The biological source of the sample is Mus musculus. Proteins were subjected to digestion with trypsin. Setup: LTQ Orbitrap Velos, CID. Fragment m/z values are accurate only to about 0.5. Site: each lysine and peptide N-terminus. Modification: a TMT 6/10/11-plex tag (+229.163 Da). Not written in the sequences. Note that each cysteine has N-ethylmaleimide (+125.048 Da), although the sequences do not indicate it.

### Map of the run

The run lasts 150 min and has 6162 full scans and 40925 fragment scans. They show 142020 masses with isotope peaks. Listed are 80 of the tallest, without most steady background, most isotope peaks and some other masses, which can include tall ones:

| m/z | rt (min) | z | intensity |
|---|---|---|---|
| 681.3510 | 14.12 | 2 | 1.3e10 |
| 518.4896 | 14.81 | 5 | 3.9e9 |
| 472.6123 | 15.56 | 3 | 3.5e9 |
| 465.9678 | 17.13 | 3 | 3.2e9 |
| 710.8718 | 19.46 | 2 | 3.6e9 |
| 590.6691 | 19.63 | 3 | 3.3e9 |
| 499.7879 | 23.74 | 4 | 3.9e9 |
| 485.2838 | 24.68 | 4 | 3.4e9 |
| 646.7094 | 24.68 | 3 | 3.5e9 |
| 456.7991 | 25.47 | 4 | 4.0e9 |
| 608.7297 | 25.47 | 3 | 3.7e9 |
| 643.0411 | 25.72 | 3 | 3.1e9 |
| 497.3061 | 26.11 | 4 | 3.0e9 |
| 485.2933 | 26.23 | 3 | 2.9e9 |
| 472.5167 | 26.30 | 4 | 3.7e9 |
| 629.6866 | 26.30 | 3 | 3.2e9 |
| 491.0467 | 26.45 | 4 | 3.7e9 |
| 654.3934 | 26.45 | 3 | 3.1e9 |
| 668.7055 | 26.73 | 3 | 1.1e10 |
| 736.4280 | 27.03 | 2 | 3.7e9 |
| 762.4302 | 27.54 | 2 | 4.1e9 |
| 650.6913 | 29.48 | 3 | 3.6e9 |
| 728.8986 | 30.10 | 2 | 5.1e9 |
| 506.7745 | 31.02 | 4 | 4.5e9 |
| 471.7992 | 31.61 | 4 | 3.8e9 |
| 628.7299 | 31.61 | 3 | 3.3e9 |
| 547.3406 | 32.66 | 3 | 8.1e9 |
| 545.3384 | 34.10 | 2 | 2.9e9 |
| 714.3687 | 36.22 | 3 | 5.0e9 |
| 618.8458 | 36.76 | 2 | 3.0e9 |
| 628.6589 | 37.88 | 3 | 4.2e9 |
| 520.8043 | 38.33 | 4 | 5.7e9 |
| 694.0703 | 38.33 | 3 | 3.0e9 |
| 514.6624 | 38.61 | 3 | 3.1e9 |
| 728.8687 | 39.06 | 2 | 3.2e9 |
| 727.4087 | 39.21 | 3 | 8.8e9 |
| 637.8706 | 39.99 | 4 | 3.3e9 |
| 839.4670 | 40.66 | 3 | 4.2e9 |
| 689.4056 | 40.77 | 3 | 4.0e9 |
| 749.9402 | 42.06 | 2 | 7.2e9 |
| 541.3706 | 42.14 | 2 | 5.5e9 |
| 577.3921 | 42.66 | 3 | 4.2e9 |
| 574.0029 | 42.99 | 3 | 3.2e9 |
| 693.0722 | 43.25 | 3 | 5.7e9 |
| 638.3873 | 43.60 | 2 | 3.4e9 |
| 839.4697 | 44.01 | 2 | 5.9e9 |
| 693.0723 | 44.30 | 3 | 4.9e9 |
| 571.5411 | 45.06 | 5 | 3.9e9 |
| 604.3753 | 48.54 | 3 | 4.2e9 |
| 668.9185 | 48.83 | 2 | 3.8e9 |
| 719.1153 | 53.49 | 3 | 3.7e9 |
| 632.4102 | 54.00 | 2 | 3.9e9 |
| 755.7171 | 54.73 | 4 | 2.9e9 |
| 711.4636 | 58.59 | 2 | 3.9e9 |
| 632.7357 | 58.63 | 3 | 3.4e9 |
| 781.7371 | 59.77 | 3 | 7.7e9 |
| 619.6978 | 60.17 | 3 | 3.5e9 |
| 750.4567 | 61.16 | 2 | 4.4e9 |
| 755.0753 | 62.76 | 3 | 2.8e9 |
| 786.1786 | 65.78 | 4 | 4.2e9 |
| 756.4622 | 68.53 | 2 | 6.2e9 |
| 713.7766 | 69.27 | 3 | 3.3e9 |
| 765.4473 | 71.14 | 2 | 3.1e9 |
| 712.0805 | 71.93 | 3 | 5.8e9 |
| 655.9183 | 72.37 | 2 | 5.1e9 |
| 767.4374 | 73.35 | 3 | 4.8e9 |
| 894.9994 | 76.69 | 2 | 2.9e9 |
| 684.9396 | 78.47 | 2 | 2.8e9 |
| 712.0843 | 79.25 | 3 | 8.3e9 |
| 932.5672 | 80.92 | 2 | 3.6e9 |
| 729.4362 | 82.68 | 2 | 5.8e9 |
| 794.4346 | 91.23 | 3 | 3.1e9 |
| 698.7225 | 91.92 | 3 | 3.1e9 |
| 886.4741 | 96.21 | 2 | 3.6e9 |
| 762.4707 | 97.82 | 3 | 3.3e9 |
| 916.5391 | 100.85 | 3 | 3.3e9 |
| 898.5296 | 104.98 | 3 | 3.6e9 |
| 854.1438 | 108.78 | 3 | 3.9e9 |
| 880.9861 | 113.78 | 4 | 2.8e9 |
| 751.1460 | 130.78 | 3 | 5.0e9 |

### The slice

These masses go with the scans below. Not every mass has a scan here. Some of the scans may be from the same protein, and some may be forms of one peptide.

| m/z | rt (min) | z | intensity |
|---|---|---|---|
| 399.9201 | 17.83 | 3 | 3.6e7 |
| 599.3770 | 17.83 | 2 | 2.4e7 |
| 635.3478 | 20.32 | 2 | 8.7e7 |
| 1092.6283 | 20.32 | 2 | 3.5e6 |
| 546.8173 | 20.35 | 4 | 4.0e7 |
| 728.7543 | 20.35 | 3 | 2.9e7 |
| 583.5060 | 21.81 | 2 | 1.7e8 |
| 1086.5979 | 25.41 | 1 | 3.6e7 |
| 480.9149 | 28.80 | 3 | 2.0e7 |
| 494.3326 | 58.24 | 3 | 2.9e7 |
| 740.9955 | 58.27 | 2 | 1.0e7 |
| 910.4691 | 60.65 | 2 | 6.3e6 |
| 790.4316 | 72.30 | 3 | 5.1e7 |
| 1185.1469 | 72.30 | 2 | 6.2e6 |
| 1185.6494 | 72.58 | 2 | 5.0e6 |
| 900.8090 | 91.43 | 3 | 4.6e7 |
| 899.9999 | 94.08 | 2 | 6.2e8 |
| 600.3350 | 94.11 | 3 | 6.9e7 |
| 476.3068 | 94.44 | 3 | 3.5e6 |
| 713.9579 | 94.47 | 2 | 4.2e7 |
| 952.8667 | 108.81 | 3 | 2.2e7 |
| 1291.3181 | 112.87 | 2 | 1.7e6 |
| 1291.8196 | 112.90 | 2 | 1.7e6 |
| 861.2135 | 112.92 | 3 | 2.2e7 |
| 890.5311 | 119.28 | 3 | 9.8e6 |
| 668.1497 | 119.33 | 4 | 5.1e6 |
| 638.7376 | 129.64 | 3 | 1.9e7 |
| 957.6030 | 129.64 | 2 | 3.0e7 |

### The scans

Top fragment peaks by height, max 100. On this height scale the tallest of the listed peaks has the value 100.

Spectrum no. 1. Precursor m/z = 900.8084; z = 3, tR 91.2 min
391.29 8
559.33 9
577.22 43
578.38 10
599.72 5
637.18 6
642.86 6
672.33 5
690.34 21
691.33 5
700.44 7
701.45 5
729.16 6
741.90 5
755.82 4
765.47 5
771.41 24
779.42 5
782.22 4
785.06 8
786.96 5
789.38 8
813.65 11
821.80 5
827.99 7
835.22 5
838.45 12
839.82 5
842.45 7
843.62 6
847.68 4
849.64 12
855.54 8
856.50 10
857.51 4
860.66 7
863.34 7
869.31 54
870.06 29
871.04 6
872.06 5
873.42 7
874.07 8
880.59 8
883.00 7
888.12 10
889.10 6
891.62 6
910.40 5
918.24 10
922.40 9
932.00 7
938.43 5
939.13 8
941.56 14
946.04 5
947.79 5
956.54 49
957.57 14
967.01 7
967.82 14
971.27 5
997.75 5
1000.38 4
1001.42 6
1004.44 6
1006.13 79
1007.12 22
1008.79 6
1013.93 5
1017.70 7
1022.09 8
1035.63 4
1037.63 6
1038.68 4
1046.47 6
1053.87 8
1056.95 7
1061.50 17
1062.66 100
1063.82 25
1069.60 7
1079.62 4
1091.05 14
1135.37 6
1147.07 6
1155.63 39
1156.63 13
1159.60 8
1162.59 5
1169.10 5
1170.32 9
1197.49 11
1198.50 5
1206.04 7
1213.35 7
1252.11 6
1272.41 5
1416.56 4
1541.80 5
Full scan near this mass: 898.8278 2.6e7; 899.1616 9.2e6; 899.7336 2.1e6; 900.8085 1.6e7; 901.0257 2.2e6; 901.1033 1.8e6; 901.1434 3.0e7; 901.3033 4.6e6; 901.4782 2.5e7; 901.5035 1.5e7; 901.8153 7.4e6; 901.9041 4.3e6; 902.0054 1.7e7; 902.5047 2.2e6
Best hit: TLQQLQQQSQELQEVLGETDR
P(correct): 99%
Close rivals: n/a
Interpreted peaks:
b16++ 1062.66
b15++ 1006.13
b14++ 956.54
y5 577.22
b18++ 1155.63
b11++ or y7-H2O 771.41
y6 690.34
b17++ 1091.05
b6 941.56
b8 or b19-H2O++ 1197.49
b5 813.65
y5 13C 578.38
y8 918.24
y5-H2O 559.33
y3 391.29
y15++ 880.59
y10 1159.60
y7 789.38
b4 700.44
b7 1069.60
y9 1046.47
b11 1541.80
y6 13C 691.33
y12 1416.56

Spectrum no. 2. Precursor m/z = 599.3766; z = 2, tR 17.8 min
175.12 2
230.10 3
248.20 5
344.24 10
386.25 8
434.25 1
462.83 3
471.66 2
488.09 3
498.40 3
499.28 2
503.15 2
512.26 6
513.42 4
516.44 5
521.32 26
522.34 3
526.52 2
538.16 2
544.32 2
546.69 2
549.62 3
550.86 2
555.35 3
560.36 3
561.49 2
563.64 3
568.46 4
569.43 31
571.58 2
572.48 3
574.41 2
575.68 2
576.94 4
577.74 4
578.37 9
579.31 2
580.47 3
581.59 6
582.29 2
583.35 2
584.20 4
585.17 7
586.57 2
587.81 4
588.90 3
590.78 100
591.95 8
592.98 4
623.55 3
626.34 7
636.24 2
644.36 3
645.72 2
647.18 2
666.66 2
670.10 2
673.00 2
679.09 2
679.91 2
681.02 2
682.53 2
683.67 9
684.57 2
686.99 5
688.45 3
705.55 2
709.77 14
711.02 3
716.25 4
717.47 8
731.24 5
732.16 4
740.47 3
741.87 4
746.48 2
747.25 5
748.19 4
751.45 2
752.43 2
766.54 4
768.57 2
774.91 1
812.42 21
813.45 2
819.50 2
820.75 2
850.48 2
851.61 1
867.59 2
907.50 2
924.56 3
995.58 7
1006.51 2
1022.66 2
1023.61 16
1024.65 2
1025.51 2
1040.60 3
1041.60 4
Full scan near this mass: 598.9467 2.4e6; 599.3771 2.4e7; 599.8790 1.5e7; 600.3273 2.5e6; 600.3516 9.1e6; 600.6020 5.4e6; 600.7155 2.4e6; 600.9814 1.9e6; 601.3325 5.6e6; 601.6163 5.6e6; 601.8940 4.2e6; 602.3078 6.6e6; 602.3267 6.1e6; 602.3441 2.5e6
Best hit: RWPVVGVR
P(correct): 95%
Close rivals: n/a
Interpreted peaks:
y7 812.42
b7 1023.61
b1 386.25
y6 626.34
b2-NH3 555.35
b6 924.56
b5-NH3 850.48
y7 13C 813.45
b7 13C 1024.65
b5-NH3 13C 851.61

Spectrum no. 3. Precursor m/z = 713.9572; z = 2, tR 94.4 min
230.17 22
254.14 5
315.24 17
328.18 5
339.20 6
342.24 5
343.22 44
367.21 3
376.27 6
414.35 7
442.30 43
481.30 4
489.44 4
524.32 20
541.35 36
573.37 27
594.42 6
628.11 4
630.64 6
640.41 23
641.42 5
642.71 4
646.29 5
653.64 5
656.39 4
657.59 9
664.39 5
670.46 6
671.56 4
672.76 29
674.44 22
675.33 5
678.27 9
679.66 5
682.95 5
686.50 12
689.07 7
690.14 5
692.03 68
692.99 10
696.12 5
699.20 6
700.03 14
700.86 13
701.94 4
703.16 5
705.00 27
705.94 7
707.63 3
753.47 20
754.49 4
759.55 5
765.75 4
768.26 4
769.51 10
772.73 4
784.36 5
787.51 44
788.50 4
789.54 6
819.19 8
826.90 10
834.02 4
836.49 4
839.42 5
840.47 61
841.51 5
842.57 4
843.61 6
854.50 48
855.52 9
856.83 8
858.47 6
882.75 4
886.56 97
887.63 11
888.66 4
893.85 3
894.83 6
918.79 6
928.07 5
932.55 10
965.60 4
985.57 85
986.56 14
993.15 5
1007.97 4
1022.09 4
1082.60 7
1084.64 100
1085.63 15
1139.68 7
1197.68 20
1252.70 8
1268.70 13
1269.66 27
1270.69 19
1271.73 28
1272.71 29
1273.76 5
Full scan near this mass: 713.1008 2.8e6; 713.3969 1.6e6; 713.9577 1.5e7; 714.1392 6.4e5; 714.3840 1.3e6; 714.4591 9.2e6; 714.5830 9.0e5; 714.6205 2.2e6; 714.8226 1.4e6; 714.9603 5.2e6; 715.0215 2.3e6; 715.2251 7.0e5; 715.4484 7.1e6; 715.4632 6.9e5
Best hit: LVMTLVPVGLR
P(correct): 99%
Close rivals: n/a
Interpreted peaks:
y10 1084.64
b6 886.56
y9 985.57
y8 854.50
b5 787.51
b1 343.22
b2 442.30
y5 541.35
b3 573.37
p-H2O++ 705.00
y6 640.41
b4 674.44
y7 753.47
y5-NH3 524.32
a1 315.24
y10 13C 1085.63
y9 13C 986.56
b6 13C 887.63
b5-H2O 769.51
y8 13C 855.52
b10 1252.70
a2 414.35
b9 1139.68
b8 1082.60
y6 13C 641.42
y3-NH3 328.18
b4 13C 675.33
y8-H2O 836.49
y7 13C 754.49
b7-H2O 965.60
b5 13C 788.50
b4-H2O 656.39

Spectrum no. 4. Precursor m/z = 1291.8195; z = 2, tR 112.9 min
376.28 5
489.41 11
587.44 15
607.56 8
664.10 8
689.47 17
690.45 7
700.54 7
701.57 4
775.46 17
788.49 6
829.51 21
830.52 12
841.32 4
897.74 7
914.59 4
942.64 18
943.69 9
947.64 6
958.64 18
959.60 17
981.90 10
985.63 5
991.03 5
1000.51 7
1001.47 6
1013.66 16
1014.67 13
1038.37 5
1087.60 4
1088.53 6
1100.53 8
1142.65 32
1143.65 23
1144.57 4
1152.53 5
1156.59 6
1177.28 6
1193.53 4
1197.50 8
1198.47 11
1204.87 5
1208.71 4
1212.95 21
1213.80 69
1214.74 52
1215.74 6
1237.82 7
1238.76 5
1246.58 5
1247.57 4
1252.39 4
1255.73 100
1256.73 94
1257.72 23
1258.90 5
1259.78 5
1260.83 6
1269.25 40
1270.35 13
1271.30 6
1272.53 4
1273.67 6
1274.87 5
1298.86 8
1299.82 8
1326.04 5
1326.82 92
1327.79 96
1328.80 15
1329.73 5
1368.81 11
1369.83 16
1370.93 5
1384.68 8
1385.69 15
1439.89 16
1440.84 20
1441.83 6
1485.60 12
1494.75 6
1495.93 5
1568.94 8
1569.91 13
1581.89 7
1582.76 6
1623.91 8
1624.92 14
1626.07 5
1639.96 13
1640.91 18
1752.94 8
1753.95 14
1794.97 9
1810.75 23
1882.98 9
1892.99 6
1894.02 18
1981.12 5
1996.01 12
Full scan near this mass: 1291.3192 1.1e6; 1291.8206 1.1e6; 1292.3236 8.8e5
Best hit: KIEIAEAIPAEGLVSILK at M+1
P(correct): 99%
Close rivals: n/a
Interpreted peaks:
y10 1255.73
b8 13C 1327.79
y10 13C 1256.73
b8 1326.82
b7 1213.80
b7 13C 1214.74
b6 1142.65
b6 13C 1143.65
b3 829.51
y7 958.64
b4 942.64
y4 689.47
y12 1439.89
b5 1013.66
b1 587.44
b5 13C 1014.67
y14 1639.96
b3 13C 830.52
y11 1368.81
y2 489.41
b4 13C 943.69
y13 1568.94
b11 1623.91
y15 1752.94
a8 1298.86
b2 700.54
y4 13C 690.45
y10-H2O 1237.82
y5 788.49
b14 1892.99
y1 376.28
a5 985.63
y8 1087.60
a4 914.59
b2 13C 701.57

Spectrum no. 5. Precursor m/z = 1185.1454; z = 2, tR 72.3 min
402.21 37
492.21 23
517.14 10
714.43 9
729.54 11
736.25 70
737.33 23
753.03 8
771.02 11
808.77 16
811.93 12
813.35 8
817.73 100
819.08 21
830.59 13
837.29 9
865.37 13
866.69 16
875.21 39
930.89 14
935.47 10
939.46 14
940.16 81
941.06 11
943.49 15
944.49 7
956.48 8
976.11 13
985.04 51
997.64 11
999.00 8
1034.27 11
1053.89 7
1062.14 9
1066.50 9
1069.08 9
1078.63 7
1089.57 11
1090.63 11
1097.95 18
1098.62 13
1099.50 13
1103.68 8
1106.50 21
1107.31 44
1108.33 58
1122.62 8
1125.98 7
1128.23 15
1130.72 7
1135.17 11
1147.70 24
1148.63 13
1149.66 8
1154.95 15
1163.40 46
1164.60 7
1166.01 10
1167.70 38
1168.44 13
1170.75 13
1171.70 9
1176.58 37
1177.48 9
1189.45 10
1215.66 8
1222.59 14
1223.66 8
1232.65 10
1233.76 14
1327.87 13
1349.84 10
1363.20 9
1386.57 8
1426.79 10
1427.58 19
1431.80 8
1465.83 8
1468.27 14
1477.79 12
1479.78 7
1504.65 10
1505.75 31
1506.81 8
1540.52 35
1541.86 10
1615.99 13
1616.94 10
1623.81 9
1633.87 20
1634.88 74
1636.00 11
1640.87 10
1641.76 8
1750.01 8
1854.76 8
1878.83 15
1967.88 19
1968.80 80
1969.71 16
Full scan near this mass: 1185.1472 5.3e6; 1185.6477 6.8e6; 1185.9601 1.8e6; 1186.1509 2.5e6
Best hit: FDEDEKGFITIVDVQR
P(correct): 99%
Close rivals: n/a
Interpreted peaks:
y12++ 817.73
b4 736.25
y13++ 875.21
y3 402.21
y10 1147.70
b4 13C 737.33
b2 492.21
y12 1633.87
b13 1967.88
y8 943.49
y14++ 939.46
b6 1222.59
y10 13C 1148.63
b5 865.37
b8 1426.79
y4 517.14
b10 1640.87
a5 837.29
b10-NH3 1623.81
b6 13C 1223.66
b10 13C 1641.76
y7-NH3 813.35
y11++ 753.03
y8 13C 944.49

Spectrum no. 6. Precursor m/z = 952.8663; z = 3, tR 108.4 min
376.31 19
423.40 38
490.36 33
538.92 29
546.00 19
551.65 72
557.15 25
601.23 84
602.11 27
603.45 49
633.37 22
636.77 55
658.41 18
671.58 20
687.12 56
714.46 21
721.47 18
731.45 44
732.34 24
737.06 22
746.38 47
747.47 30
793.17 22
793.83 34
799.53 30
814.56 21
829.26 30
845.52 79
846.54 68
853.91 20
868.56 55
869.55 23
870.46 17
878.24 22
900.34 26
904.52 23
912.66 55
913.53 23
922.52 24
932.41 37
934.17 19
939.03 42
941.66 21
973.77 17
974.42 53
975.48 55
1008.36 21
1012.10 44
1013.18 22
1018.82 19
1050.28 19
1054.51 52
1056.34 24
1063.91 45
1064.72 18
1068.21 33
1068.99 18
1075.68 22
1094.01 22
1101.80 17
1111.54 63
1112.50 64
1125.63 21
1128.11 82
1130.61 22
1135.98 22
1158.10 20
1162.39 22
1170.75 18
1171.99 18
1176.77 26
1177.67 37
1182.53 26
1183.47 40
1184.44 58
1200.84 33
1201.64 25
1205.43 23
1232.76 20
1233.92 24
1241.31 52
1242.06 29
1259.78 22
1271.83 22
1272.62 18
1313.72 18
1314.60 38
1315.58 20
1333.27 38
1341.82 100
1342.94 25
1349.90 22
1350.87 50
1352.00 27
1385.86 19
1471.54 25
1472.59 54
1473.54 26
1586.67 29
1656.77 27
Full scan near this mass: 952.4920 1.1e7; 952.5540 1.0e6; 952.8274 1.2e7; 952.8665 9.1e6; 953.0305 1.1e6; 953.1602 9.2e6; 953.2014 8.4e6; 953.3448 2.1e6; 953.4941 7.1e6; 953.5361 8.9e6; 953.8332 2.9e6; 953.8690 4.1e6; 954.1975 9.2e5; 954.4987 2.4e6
Best hit: TLVQQLYTTLCIEQHQLNK
P(correct): 99%
Close rivals: n/a
Interpreted peaks:
b17++ 1184.44
b10-H2O++ or y14+++ 687.12
b6 912.66
y5 868.56
b18++ 1241.31
y3 603.45
b15++ 1063.91
y4 731.45
y2 490.36
b5 799.53
b8 1176.77
y4 13C 732.34
b6 13C 913.53
y5 13C 869.55
b9-H2O 1259.78
b7 1075.68
y15++ 1094.01
y4-NH3 714.46
y7 1125.63
b4 671.58
y16++ 1158.10
y1 376.31

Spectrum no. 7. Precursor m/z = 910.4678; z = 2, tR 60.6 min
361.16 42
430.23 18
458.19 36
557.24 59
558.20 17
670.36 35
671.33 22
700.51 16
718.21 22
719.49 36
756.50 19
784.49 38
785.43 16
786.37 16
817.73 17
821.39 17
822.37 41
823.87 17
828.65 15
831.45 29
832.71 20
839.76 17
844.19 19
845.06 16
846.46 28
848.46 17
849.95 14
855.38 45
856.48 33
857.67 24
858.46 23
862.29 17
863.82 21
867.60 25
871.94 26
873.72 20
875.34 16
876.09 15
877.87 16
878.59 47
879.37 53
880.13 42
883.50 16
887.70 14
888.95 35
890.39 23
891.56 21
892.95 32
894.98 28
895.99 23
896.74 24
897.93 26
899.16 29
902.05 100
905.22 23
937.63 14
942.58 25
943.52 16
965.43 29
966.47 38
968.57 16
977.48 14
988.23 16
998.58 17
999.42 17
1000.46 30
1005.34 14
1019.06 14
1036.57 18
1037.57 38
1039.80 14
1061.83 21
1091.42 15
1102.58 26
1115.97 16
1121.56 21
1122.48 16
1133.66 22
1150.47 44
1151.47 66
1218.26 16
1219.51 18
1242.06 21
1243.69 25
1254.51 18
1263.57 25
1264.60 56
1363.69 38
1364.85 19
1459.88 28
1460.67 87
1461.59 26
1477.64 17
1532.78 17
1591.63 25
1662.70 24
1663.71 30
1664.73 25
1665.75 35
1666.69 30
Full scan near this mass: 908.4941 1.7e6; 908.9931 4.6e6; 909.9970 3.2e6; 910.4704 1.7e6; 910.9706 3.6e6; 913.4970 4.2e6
Best hit: CVINASGPFTDSVR
P(correct): 99%
Close rivals: n/a
Interpreted peaks:
b2 557.24
y8 878.59
b5 855.38
y11 1150.47
y3 361.16
b4 784.49
b1 458.19
b3 670.36
y9 965.43
b6 942.58
y12 1263.57
b9 1243.69
a1 430.23
y10 1036.57
b2 13C 558.20
y7 821.39
b6 13C 943.52
b4 13C 785.43

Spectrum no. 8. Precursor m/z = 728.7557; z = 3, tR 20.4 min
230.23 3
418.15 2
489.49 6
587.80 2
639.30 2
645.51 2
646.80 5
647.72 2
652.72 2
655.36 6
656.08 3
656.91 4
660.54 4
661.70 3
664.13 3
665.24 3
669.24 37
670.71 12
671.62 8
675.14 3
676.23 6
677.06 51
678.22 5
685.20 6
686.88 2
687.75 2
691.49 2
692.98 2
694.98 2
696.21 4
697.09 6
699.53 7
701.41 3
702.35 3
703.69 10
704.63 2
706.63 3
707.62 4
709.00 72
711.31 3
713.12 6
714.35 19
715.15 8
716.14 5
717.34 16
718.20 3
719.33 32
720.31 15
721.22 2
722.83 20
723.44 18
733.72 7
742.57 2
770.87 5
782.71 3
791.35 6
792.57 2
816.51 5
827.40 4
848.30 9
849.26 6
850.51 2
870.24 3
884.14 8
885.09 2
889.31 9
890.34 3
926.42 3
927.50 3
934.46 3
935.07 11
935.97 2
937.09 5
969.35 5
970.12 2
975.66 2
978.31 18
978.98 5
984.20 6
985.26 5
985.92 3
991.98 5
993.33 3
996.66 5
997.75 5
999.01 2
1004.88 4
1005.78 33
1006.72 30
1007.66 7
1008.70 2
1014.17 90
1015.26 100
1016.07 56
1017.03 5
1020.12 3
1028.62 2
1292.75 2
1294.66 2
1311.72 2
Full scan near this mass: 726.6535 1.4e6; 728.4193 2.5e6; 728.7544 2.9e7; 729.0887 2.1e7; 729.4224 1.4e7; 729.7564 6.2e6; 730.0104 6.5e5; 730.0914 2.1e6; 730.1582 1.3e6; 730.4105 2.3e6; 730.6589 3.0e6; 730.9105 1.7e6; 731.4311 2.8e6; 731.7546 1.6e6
Best hit: STWDEYKGNLKR
P(correct): 99%
Close rivals: n/a
Interpreted peaks:
y7++ 669.24
b11++ 1005.78
b4 719.33
p-H2O+++ 722.83
b4 13C 720.31
b11+++ 670.71
b5 848.30
y10++ 884.14
b5 13C 849.26
y5 816.51
y3 645.51

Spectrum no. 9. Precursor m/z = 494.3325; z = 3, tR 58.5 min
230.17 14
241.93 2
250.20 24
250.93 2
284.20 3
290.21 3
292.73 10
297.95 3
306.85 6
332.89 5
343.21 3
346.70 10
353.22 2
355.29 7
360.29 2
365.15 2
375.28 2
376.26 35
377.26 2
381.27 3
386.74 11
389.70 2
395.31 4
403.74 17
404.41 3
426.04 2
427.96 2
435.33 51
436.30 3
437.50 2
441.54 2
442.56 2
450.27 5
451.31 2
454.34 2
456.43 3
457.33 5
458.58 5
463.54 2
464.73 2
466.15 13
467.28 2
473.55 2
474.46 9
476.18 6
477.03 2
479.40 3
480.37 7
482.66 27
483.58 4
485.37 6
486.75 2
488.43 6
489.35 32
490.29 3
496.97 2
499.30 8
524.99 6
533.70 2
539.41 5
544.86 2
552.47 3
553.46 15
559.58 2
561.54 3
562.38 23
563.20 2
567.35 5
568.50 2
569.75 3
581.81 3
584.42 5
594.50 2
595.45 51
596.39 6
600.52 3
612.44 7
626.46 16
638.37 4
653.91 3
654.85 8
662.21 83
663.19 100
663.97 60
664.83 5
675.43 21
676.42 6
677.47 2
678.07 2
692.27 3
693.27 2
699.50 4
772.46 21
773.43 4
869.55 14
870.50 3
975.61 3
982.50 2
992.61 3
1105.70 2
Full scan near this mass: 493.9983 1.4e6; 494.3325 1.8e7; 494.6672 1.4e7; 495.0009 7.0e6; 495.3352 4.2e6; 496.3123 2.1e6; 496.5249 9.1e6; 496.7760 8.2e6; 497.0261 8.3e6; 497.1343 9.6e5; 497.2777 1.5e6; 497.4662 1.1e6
Best hit: LRLPPWLK
P(correct): 99%
Close rivals: n/a
Interpreted peaks:
b3-NH3 595.45
y5++ 435.33
y1 376.26
y2 489.35
b2++ 250.20
y3 675.43
y4 772.46
b5++ 403.74
b7++ 553.46
y5 869.55
y4++ 386.74
b4-NH3++ or b4-H2O++ 346.70
b2 499.30
b3 612.44
b4++ 355.29
b3-NH3 13C 596.39
y3 13C 676.42
a3 584.42
y4 13C 773.43
b6 992.61
b1 343.21
y2 13C 490.29
y5 13C 870.50
b7 1105.70
y1 13C 377.26

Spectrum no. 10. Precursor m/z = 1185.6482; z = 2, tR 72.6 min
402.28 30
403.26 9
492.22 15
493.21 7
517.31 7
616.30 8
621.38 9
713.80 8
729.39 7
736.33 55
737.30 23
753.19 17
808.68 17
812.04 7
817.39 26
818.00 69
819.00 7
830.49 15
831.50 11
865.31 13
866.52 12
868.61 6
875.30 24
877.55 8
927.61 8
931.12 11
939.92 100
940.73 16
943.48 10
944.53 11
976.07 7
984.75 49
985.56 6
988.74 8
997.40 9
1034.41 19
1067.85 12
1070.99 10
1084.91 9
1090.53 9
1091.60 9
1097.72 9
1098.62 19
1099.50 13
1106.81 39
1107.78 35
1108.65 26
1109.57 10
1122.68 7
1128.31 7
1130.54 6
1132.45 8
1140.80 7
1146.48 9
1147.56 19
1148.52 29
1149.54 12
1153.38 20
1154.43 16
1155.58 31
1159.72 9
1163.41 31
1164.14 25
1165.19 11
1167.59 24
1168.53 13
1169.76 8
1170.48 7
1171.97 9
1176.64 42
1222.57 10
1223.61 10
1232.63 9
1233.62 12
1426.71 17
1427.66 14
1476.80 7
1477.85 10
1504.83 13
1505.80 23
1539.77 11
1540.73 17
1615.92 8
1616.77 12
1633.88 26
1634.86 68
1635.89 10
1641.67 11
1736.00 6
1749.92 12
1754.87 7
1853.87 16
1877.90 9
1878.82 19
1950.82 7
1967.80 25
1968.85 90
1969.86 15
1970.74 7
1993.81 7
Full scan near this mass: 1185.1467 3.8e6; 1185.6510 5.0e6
Best hit: FDEDEKGFITIVDVQR at M+1
P(correct): 99%
Close rivals: n/a
Interpreted peaks:
y14++ 939.92
b4 736.33
b13++ 984.75
y3 402.28
y12++ 817.39
y12 1633.88
b13 1967.80
b4 13C 737.30
y10 1147.56
y11++ 753.19
b8 1426.71
b2 492.22
y7 830.49
b8 13C 1427.66
b5 865.31
y11 1504.83
y12-NH3 1616.77
b9 1539.77
b6 1222.57
y8 943.48
b6 13C 1223.61
b3 621.38
y3 13C 403.26
y9 1090.53
y14 1877.90
b11++ 877.55
y5 616.30
y12-H2O 1615.92
b13-NH3 1950.82
y4 517.31
y6 729.39
b11-H2O 1736.00
y10-NH3 1130.54

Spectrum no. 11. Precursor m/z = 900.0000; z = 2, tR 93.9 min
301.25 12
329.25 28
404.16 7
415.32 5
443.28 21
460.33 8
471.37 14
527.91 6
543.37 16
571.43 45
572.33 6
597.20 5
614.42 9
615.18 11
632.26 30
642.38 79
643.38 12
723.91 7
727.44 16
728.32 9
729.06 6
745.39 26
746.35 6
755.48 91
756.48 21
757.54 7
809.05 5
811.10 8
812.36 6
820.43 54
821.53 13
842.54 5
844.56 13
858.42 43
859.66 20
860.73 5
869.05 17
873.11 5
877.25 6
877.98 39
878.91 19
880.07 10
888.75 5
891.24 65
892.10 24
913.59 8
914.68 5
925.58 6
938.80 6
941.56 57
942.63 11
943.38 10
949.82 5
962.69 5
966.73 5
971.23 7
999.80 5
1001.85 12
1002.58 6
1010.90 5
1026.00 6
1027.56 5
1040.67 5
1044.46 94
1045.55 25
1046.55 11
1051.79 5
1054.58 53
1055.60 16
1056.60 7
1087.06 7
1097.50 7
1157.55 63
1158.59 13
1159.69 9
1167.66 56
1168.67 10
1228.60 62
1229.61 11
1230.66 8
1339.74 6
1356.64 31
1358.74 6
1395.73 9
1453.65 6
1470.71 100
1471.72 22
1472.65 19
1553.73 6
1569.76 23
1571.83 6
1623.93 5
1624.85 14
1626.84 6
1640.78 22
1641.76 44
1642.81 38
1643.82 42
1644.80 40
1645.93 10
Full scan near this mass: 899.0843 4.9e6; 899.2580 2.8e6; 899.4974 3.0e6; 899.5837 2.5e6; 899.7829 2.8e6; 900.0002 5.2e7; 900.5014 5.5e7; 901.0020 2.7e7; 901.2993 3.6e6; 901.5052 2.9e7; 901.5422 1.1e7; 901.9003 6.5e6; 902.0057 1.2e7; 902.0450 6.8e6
Best hit: VNQAIWLLCTGAR
P(correct): 99%
Close rivals: n/a
Interpreted peaks:
y12 1470.71
y8 1044.46
b5 755.48
b4 642.38
p-H2O++ 891.24
y9 1157.55
y10 1228.60
b6 941.56
b8 1167.66
b7 1054.58
b3 571.43
y7 858.42
y11 1356.64
y5 632.26
b1 329.25
y6 745.39
y8 13C 1045.55
y12 13C 1471.72
b2 443.28
b5 13C 756.48
a3 543.37
b7 13C 1055.60
a5 727.44
b12 1624.85
y9 13C 1158.59
b4 13C 643.38
a1 301.25
y10 13C 1229.61
y5-NH3 615.18
b6 13C 942.63
b8 13C 1168.67
a4 614.42
b9 1395.73
a6 913.59
y4 404.16
y6 13C 746.35
b3 13C 572.33
b11 1553.73
y11-NH3 1339.74
y12-NH3 1453.65
y8-NH3 1027.56
a2 415.32

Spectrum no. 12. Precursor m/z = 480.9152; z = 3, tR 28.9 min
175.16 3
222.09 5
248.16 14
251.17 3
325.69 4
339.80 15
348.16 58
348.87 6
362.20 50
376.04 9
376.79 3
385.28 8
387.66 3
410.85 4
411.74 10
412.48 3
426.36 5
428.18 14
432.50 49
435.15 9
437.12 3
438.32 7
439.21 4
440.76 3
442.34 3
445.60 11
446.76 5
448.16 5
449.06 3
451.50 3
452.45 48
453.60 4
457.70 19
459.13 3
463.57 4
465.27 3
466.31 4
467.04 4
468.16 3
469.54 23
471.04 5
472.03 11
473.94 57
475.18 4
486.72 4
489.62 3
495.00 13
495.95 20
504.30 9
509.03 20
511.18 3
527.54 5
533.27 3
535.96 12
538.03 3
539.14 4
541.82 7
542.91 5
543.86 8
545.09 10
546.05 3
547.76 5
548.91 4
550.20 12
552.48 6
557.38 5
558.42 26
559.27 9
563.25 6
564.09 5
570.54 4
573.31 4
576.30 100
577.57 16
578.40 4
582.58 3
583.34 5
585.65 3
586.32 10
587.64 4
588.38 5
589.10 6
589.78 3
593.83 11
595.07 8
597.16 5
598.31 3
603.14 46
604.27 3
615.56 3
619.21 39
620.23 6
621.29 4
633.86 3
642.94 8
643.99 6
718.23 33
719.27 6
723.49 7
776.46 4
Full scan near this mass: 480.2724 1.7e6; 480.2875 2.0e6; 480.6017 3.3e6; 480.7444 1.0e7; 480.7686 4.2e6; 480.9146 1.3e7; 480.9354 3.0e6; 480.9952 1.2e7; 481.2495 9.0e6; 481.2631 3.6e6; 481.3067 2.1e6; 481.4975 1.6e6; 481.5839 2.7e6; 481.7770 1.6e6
Best hit: LGWHVDCTR
P(correct): 95%
Close rivals: n/a
Interpreted peaks:
y7+++ 348.16
b4++ 362.20
y4 619.21
y5 718.23
a3 558.42
b6++ 469.54
y6++ 428.18
y8++ 550.20
b5++ 411.74
b3 586.32
y3 504.30
b4 723.49
y4 13C 620.23
y5 13C 719.27
y1 175.16

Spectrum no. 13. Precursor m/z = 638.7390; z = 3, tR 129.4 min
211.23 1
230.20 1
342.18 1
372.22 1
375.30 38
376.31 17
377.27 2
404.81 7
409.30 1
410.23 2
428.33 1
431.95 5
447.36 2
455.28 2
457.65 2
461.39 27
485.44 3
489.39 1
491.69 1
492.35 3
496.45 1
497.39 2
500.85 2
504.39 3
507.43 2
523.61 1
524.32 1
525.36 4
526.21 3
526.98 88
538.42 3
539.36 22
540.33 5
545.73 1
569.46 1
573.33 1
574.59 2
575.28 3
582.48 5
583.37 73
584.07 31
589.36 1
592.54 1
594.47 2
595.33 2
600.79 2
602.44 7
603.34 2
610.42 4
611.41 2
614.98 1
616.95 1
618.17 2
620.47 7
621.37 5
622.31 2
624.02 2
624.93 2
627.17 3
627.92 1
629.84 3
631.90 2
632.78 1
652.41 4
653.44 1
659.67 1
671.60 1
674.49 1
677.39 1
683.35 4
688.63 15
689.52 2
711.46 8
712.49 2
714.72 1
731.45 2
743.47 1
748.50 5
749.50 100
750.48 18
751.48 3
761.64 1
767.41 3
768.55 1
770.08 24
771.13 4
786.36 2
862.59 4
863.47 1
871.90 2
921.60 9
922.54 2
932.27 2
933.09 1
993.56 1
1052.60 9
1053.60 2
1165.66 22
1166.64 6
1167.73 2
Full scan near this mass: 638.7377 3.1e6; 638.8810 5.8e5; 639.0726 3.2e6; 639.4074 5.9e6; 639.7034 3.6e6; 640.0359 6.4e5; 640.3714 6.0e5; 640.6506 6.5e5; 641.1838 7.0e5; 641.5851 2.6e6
Best hit: LSAPLPIMLPLYK
P(correct): 99%
Close rivals: n/a
Interpreted peaks:
y4 749.50
b8++ 526.98
b9++ 583.37
y4++ 375.30
b7++ 461.39
b12++ 770.08
b9 1165.66
y2 539.36
y4 13C 750.48
y1 376.31
b11++ 688.63
b8 1052.60
b7 921.60
b5 711.46
b6++ 404.81
y8++ 602.44
b9 13C 1166.64
y5++ 431.95
y2 13C 540.33
y5 862.59
y3 652.41
b10++ 631.90
y1 13C 377.27
b8 13C 1053.60
y6++ 497.39
b7 13C 922.54
b5 13C 712.49
y5 13C 863.47
y3 13C 653.44

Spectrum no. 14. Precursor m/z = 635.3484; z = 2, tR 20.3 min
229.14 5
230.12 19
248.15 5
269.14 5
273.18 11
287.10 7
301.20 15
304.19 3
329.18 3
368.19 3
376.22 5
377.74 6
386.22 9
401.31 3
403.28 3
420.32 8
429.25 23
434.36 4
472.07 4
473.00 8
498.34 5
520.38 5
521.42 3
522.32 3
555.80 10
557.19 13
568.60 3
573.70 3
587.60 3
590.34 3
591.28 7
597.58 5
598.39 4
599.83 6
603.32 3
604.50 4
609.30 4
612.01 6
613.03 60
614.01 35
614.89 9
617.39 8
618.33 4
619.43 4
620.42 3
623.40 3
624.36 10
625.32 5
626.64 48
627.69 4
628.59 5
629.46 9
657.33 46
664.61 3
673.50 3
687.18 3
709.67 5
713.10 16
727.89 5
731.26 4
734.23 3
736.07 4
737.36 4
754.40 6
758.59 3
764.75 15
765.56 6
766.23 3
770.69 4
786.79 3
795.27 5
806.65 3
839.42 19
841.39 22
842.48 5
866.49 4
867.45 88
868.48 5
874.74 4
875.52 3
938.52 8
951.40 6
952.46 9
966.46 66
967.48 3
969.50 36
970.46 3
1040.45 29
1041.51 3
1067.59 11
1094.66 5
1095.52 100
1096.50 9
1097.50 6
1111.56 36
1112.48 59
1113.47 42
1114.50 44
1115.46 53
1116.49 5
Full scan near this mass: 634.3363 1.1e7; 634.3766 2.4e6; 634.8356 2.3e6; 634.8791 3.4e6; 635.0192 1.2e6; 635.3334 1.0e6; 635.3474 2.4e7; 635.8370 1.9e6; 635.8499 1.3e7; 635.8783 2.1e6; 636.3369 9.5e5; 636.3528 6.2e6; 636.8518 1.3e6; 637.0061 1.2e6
Best hit: AQCPIVER
P(correct): 99%
Close rivals: n/a
Interpreted peaks:
b7 1095.52
b5 867.45
b6 966.46
p-H2O++ 626.64
b3 657.33
y7 969.50
b2 429.25
y6 841.39
a5 839.42
b1 301.20
a1 273.18
a7 1067.59
y3-NH3 386.22
b7 13C 1096.50
y7-NH3 952.46
a3 629.46
y2-NH3 287.10
b4 754.40
y6 13C 842.48
y4-H2O 498.34
b5 13C 868.48
b4-NH3 737.36
y7 13C 970.46
y2 304.19
a2 401.31
b6 13C 967.48
y3 403.28

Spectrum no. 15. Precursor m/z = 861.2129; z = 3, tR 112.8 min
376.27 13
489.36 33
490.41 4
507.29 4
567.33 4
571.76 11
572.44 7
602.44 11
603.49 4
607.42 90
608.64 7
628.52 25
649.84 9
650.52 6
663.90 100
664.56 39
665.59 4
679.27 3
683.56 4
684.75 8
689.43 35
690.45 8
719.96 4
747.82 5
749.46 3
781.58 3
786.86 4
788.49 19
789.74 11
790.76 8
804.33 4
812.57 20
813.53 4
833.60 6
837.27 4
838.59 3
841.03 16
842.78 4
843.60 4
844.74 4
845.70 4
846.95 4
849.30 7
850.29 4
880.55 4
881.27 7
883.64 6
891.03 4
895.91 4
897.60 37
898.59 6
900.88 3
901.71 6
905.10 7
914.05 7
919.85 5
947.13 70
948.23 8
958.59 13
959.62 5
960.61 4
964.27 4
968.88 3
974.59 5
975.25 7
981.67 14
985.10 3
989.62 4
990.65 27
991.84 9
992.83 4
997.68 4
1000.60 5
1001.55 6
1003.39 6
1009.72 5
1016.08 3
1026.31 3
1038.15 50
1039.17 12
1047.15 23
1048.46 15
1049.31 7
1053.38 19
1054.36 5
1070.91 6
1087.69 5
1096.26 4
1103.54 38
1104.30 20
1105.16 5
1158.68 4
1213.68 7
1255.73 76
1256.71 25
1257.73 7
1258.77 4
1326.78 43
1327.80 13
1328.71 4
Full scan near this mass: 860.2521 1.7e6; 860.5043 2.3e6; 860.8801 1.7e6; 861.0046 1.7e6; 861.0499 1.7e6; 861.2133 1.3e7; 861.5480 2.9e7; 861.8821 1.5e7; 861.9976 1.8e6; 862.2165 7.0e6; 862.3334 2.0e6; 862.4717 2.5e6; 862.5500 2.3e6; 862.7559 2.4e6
Best hit: KIEIAEAIPAEGLVSILK
P(correct): 99%
Close rivals: n/a
Interpreted peaks:
b8++ 663.90
b7++ 607.42
y10 1255.73
b14++ 947.13
b16-H2O++ 1038.15
b8 1326.78
b17++ 1103.54
b13++ 897.60
y4 689.43
y2 489.36
b15++ 990.65
y10++ 628.52
y10 13C 1256.71
b16++ 1047.15
b11++ or b3-NH3 812.57
y5 788.49
b12++ 841.03
b15-H2O++ 981.67
y7 958.59
b8 13C 1327.80
y1 376.27
b6++ 571.76
y3 602.44
y11++ 684.75
y4 13C 690.45
b7 1213.68
y8 1087.69
y7 13C 959.62
y2 13C 490.41
y3 13C 603.49
y9 1158.68

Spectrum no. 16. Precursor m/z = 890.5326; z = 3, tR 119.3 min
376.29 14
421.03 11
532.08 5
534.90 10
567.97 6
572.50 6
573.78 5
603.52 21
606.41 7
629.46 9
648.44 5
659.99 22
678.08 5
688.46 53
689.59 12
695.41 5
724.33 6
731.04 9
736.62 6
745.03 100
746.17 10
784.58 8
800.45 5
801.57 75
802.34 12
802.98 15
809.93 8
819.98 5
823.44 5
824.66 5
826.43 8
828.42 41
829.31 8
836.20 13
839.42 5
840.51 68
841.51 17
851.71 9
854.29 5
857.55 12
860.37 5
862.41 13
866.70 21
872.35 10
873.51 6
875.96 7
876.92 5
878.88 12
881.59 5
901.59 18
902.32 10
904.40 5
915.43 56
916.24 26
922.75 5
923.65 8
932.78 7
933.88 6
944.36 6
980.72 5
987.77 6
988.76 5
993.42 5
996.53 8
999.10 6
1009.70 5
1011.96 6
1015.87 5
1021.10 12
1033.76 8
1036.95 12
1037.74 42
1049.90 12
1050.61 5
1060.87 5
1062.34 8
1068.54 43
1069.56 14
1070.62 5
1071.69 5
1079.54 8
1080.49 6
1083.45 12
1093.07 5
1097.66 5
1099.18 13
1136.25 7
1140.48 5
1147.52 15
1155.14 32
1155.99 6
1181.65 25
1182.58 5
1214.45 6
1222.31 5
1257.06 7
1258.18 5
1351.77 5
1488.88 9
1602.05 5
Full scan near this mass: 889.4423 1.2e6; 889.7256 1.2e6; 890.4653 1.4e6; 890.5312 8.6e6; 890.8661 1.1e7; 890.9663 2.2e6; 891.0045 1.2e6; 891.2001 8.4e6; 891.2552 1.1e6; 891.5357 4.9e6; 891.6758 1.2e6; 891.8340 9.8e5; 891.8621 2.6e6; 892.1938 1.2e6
Best hit: FKTVAEALGILCPNGPVK
P(correct): 99%
Close rivals: n/a
Interpreted peaks:
b10++ 745.03
b11++ 801.57
y6 840.51
b12++ 915.43
b9++ 688.46
y7 1068.54
y8 1181.65
b8++ 659.99
b7++ 603.52
y6 13C 841.51
y17++ or b17++ 1147.52
y1 376.29
y7 13C 1069.56
b15++ 1049.90
b14++ 1021.10
y6++ 421.03
y7++ 534.90
y4 629.46
b10 1488.88
y3 572.50
y6-NH3 823.44
y10 1351.77
b11 1602.05
y8 13C 1182.58
y7-H2O 1050.61

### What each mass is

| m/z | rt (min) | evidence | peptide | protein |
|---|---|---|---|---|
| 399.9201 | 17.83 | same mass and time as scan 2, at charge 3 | RWPVVGVR | Gpd2 |
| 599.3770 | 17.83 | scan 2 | RWPVVGVR | Gpd2 |
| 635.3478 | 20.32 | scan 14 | AQCPIVER | Rps5 |
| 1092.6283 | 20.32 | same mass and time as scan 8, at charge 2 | STWDEYKGNLKR | Lias |
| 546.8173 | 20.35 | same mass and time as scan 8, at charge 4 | STWDEYKGNLKR | Lias |
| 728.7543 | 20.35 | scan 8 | STWDEYKGNLKR | Lias |
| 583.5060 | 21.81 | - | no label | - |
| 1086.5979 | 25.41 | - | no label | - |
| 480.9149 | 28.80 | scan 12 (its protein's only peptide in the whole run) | LGWHVDCTR | Paqr9 (rests on one peptide) |
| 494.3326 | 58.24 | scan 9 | LRLPPWLK | Lias |
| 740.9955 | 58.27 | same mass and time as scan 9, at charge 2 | LRLPPWLK | Lias |
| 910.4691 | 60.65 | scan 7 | CVINASGPFTDSVR | Gpd2 |
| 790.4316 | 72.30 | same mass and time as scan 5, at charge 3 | FDEDEKGFITIVDVQR | Gpd2 |
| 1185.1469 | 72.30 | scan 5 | FDEDEKGFITIVDVQR | Gpd2 |
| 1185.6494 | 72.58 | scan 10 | FDEDEKGFITIVDVQR at M+1 | Gpd2 |
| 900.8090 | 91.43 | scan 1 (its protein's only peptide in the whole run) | TLQQLQQQSQELQEVLGETDR | Tcirg1 (rests on one peptide) |
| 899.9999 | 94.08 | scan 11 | VNQAIWLLCTGAR | Rps5 |
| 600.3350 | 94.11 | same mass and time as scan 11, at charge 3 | VNQAIWLLCTGAR | Rps5 |
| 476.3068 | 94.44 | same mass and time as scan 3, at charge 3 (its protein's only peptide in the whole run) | LVMTLVPVGLR | Slc5a3 (rests on one peptide) |
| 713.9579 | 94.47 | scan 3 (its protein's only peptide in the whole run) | LVMTLVPVGLR | Slc5a3 (rests on one peptide) |
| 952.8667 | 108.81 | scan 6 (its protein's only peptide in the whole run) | TLVQQLYTTLCIEQHQLNK | Mcu (rests on one peptide) |
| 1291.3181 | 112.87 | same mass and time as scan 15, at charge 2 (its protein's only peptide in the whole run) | KIEIAEAIPAEGLVSILK | Cnst (rests on one peptide) |
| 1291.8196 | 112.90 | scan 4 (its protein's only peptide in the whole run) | KIEIAEAIPAEGLVSILK at M+1 | Cnst (rests on one peptide) |
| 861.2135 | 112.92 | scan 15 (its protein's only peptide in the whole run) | KIEIAEAIPAEGLVSILK | Cnst (rests on one peptide) |
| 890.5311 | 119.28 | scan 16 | FKTVAEALGILCPNGPVK | Glb1 |
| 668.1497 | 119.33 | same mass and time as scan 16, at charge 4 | FKTVAEALGILCPNGPVK | Glb1 |
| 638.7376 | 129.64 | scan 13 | LSAPLPIMLPLYK | Gpd2 |
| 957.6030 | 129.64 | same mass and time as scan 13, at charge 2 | LSAPLPIMLPLYK | Gpd2 |

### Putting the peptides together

- Scans 2, 5, 7, 10 and 13: 4 peptides of Glycerol-3-phosphate dehydrogenase, mitochondrial (Gpd2, Q64521). These scans cover residues 154-166, 285-298, 518-525 and 635-650 of its 727 residues.
- Scans 8 and 9: 2 peptides of Lipoyl synthase, mitochondrial (Lias, Q99M04). These scans cover residues 56-67 and 73-80 of its 373 residues.
- Scans 11 and 14: 2 peptides of Small ribosomal subunit protein uS7 (Rps5, P97461). These scans cover residues 64-71 and 147-159 of its 204 residues.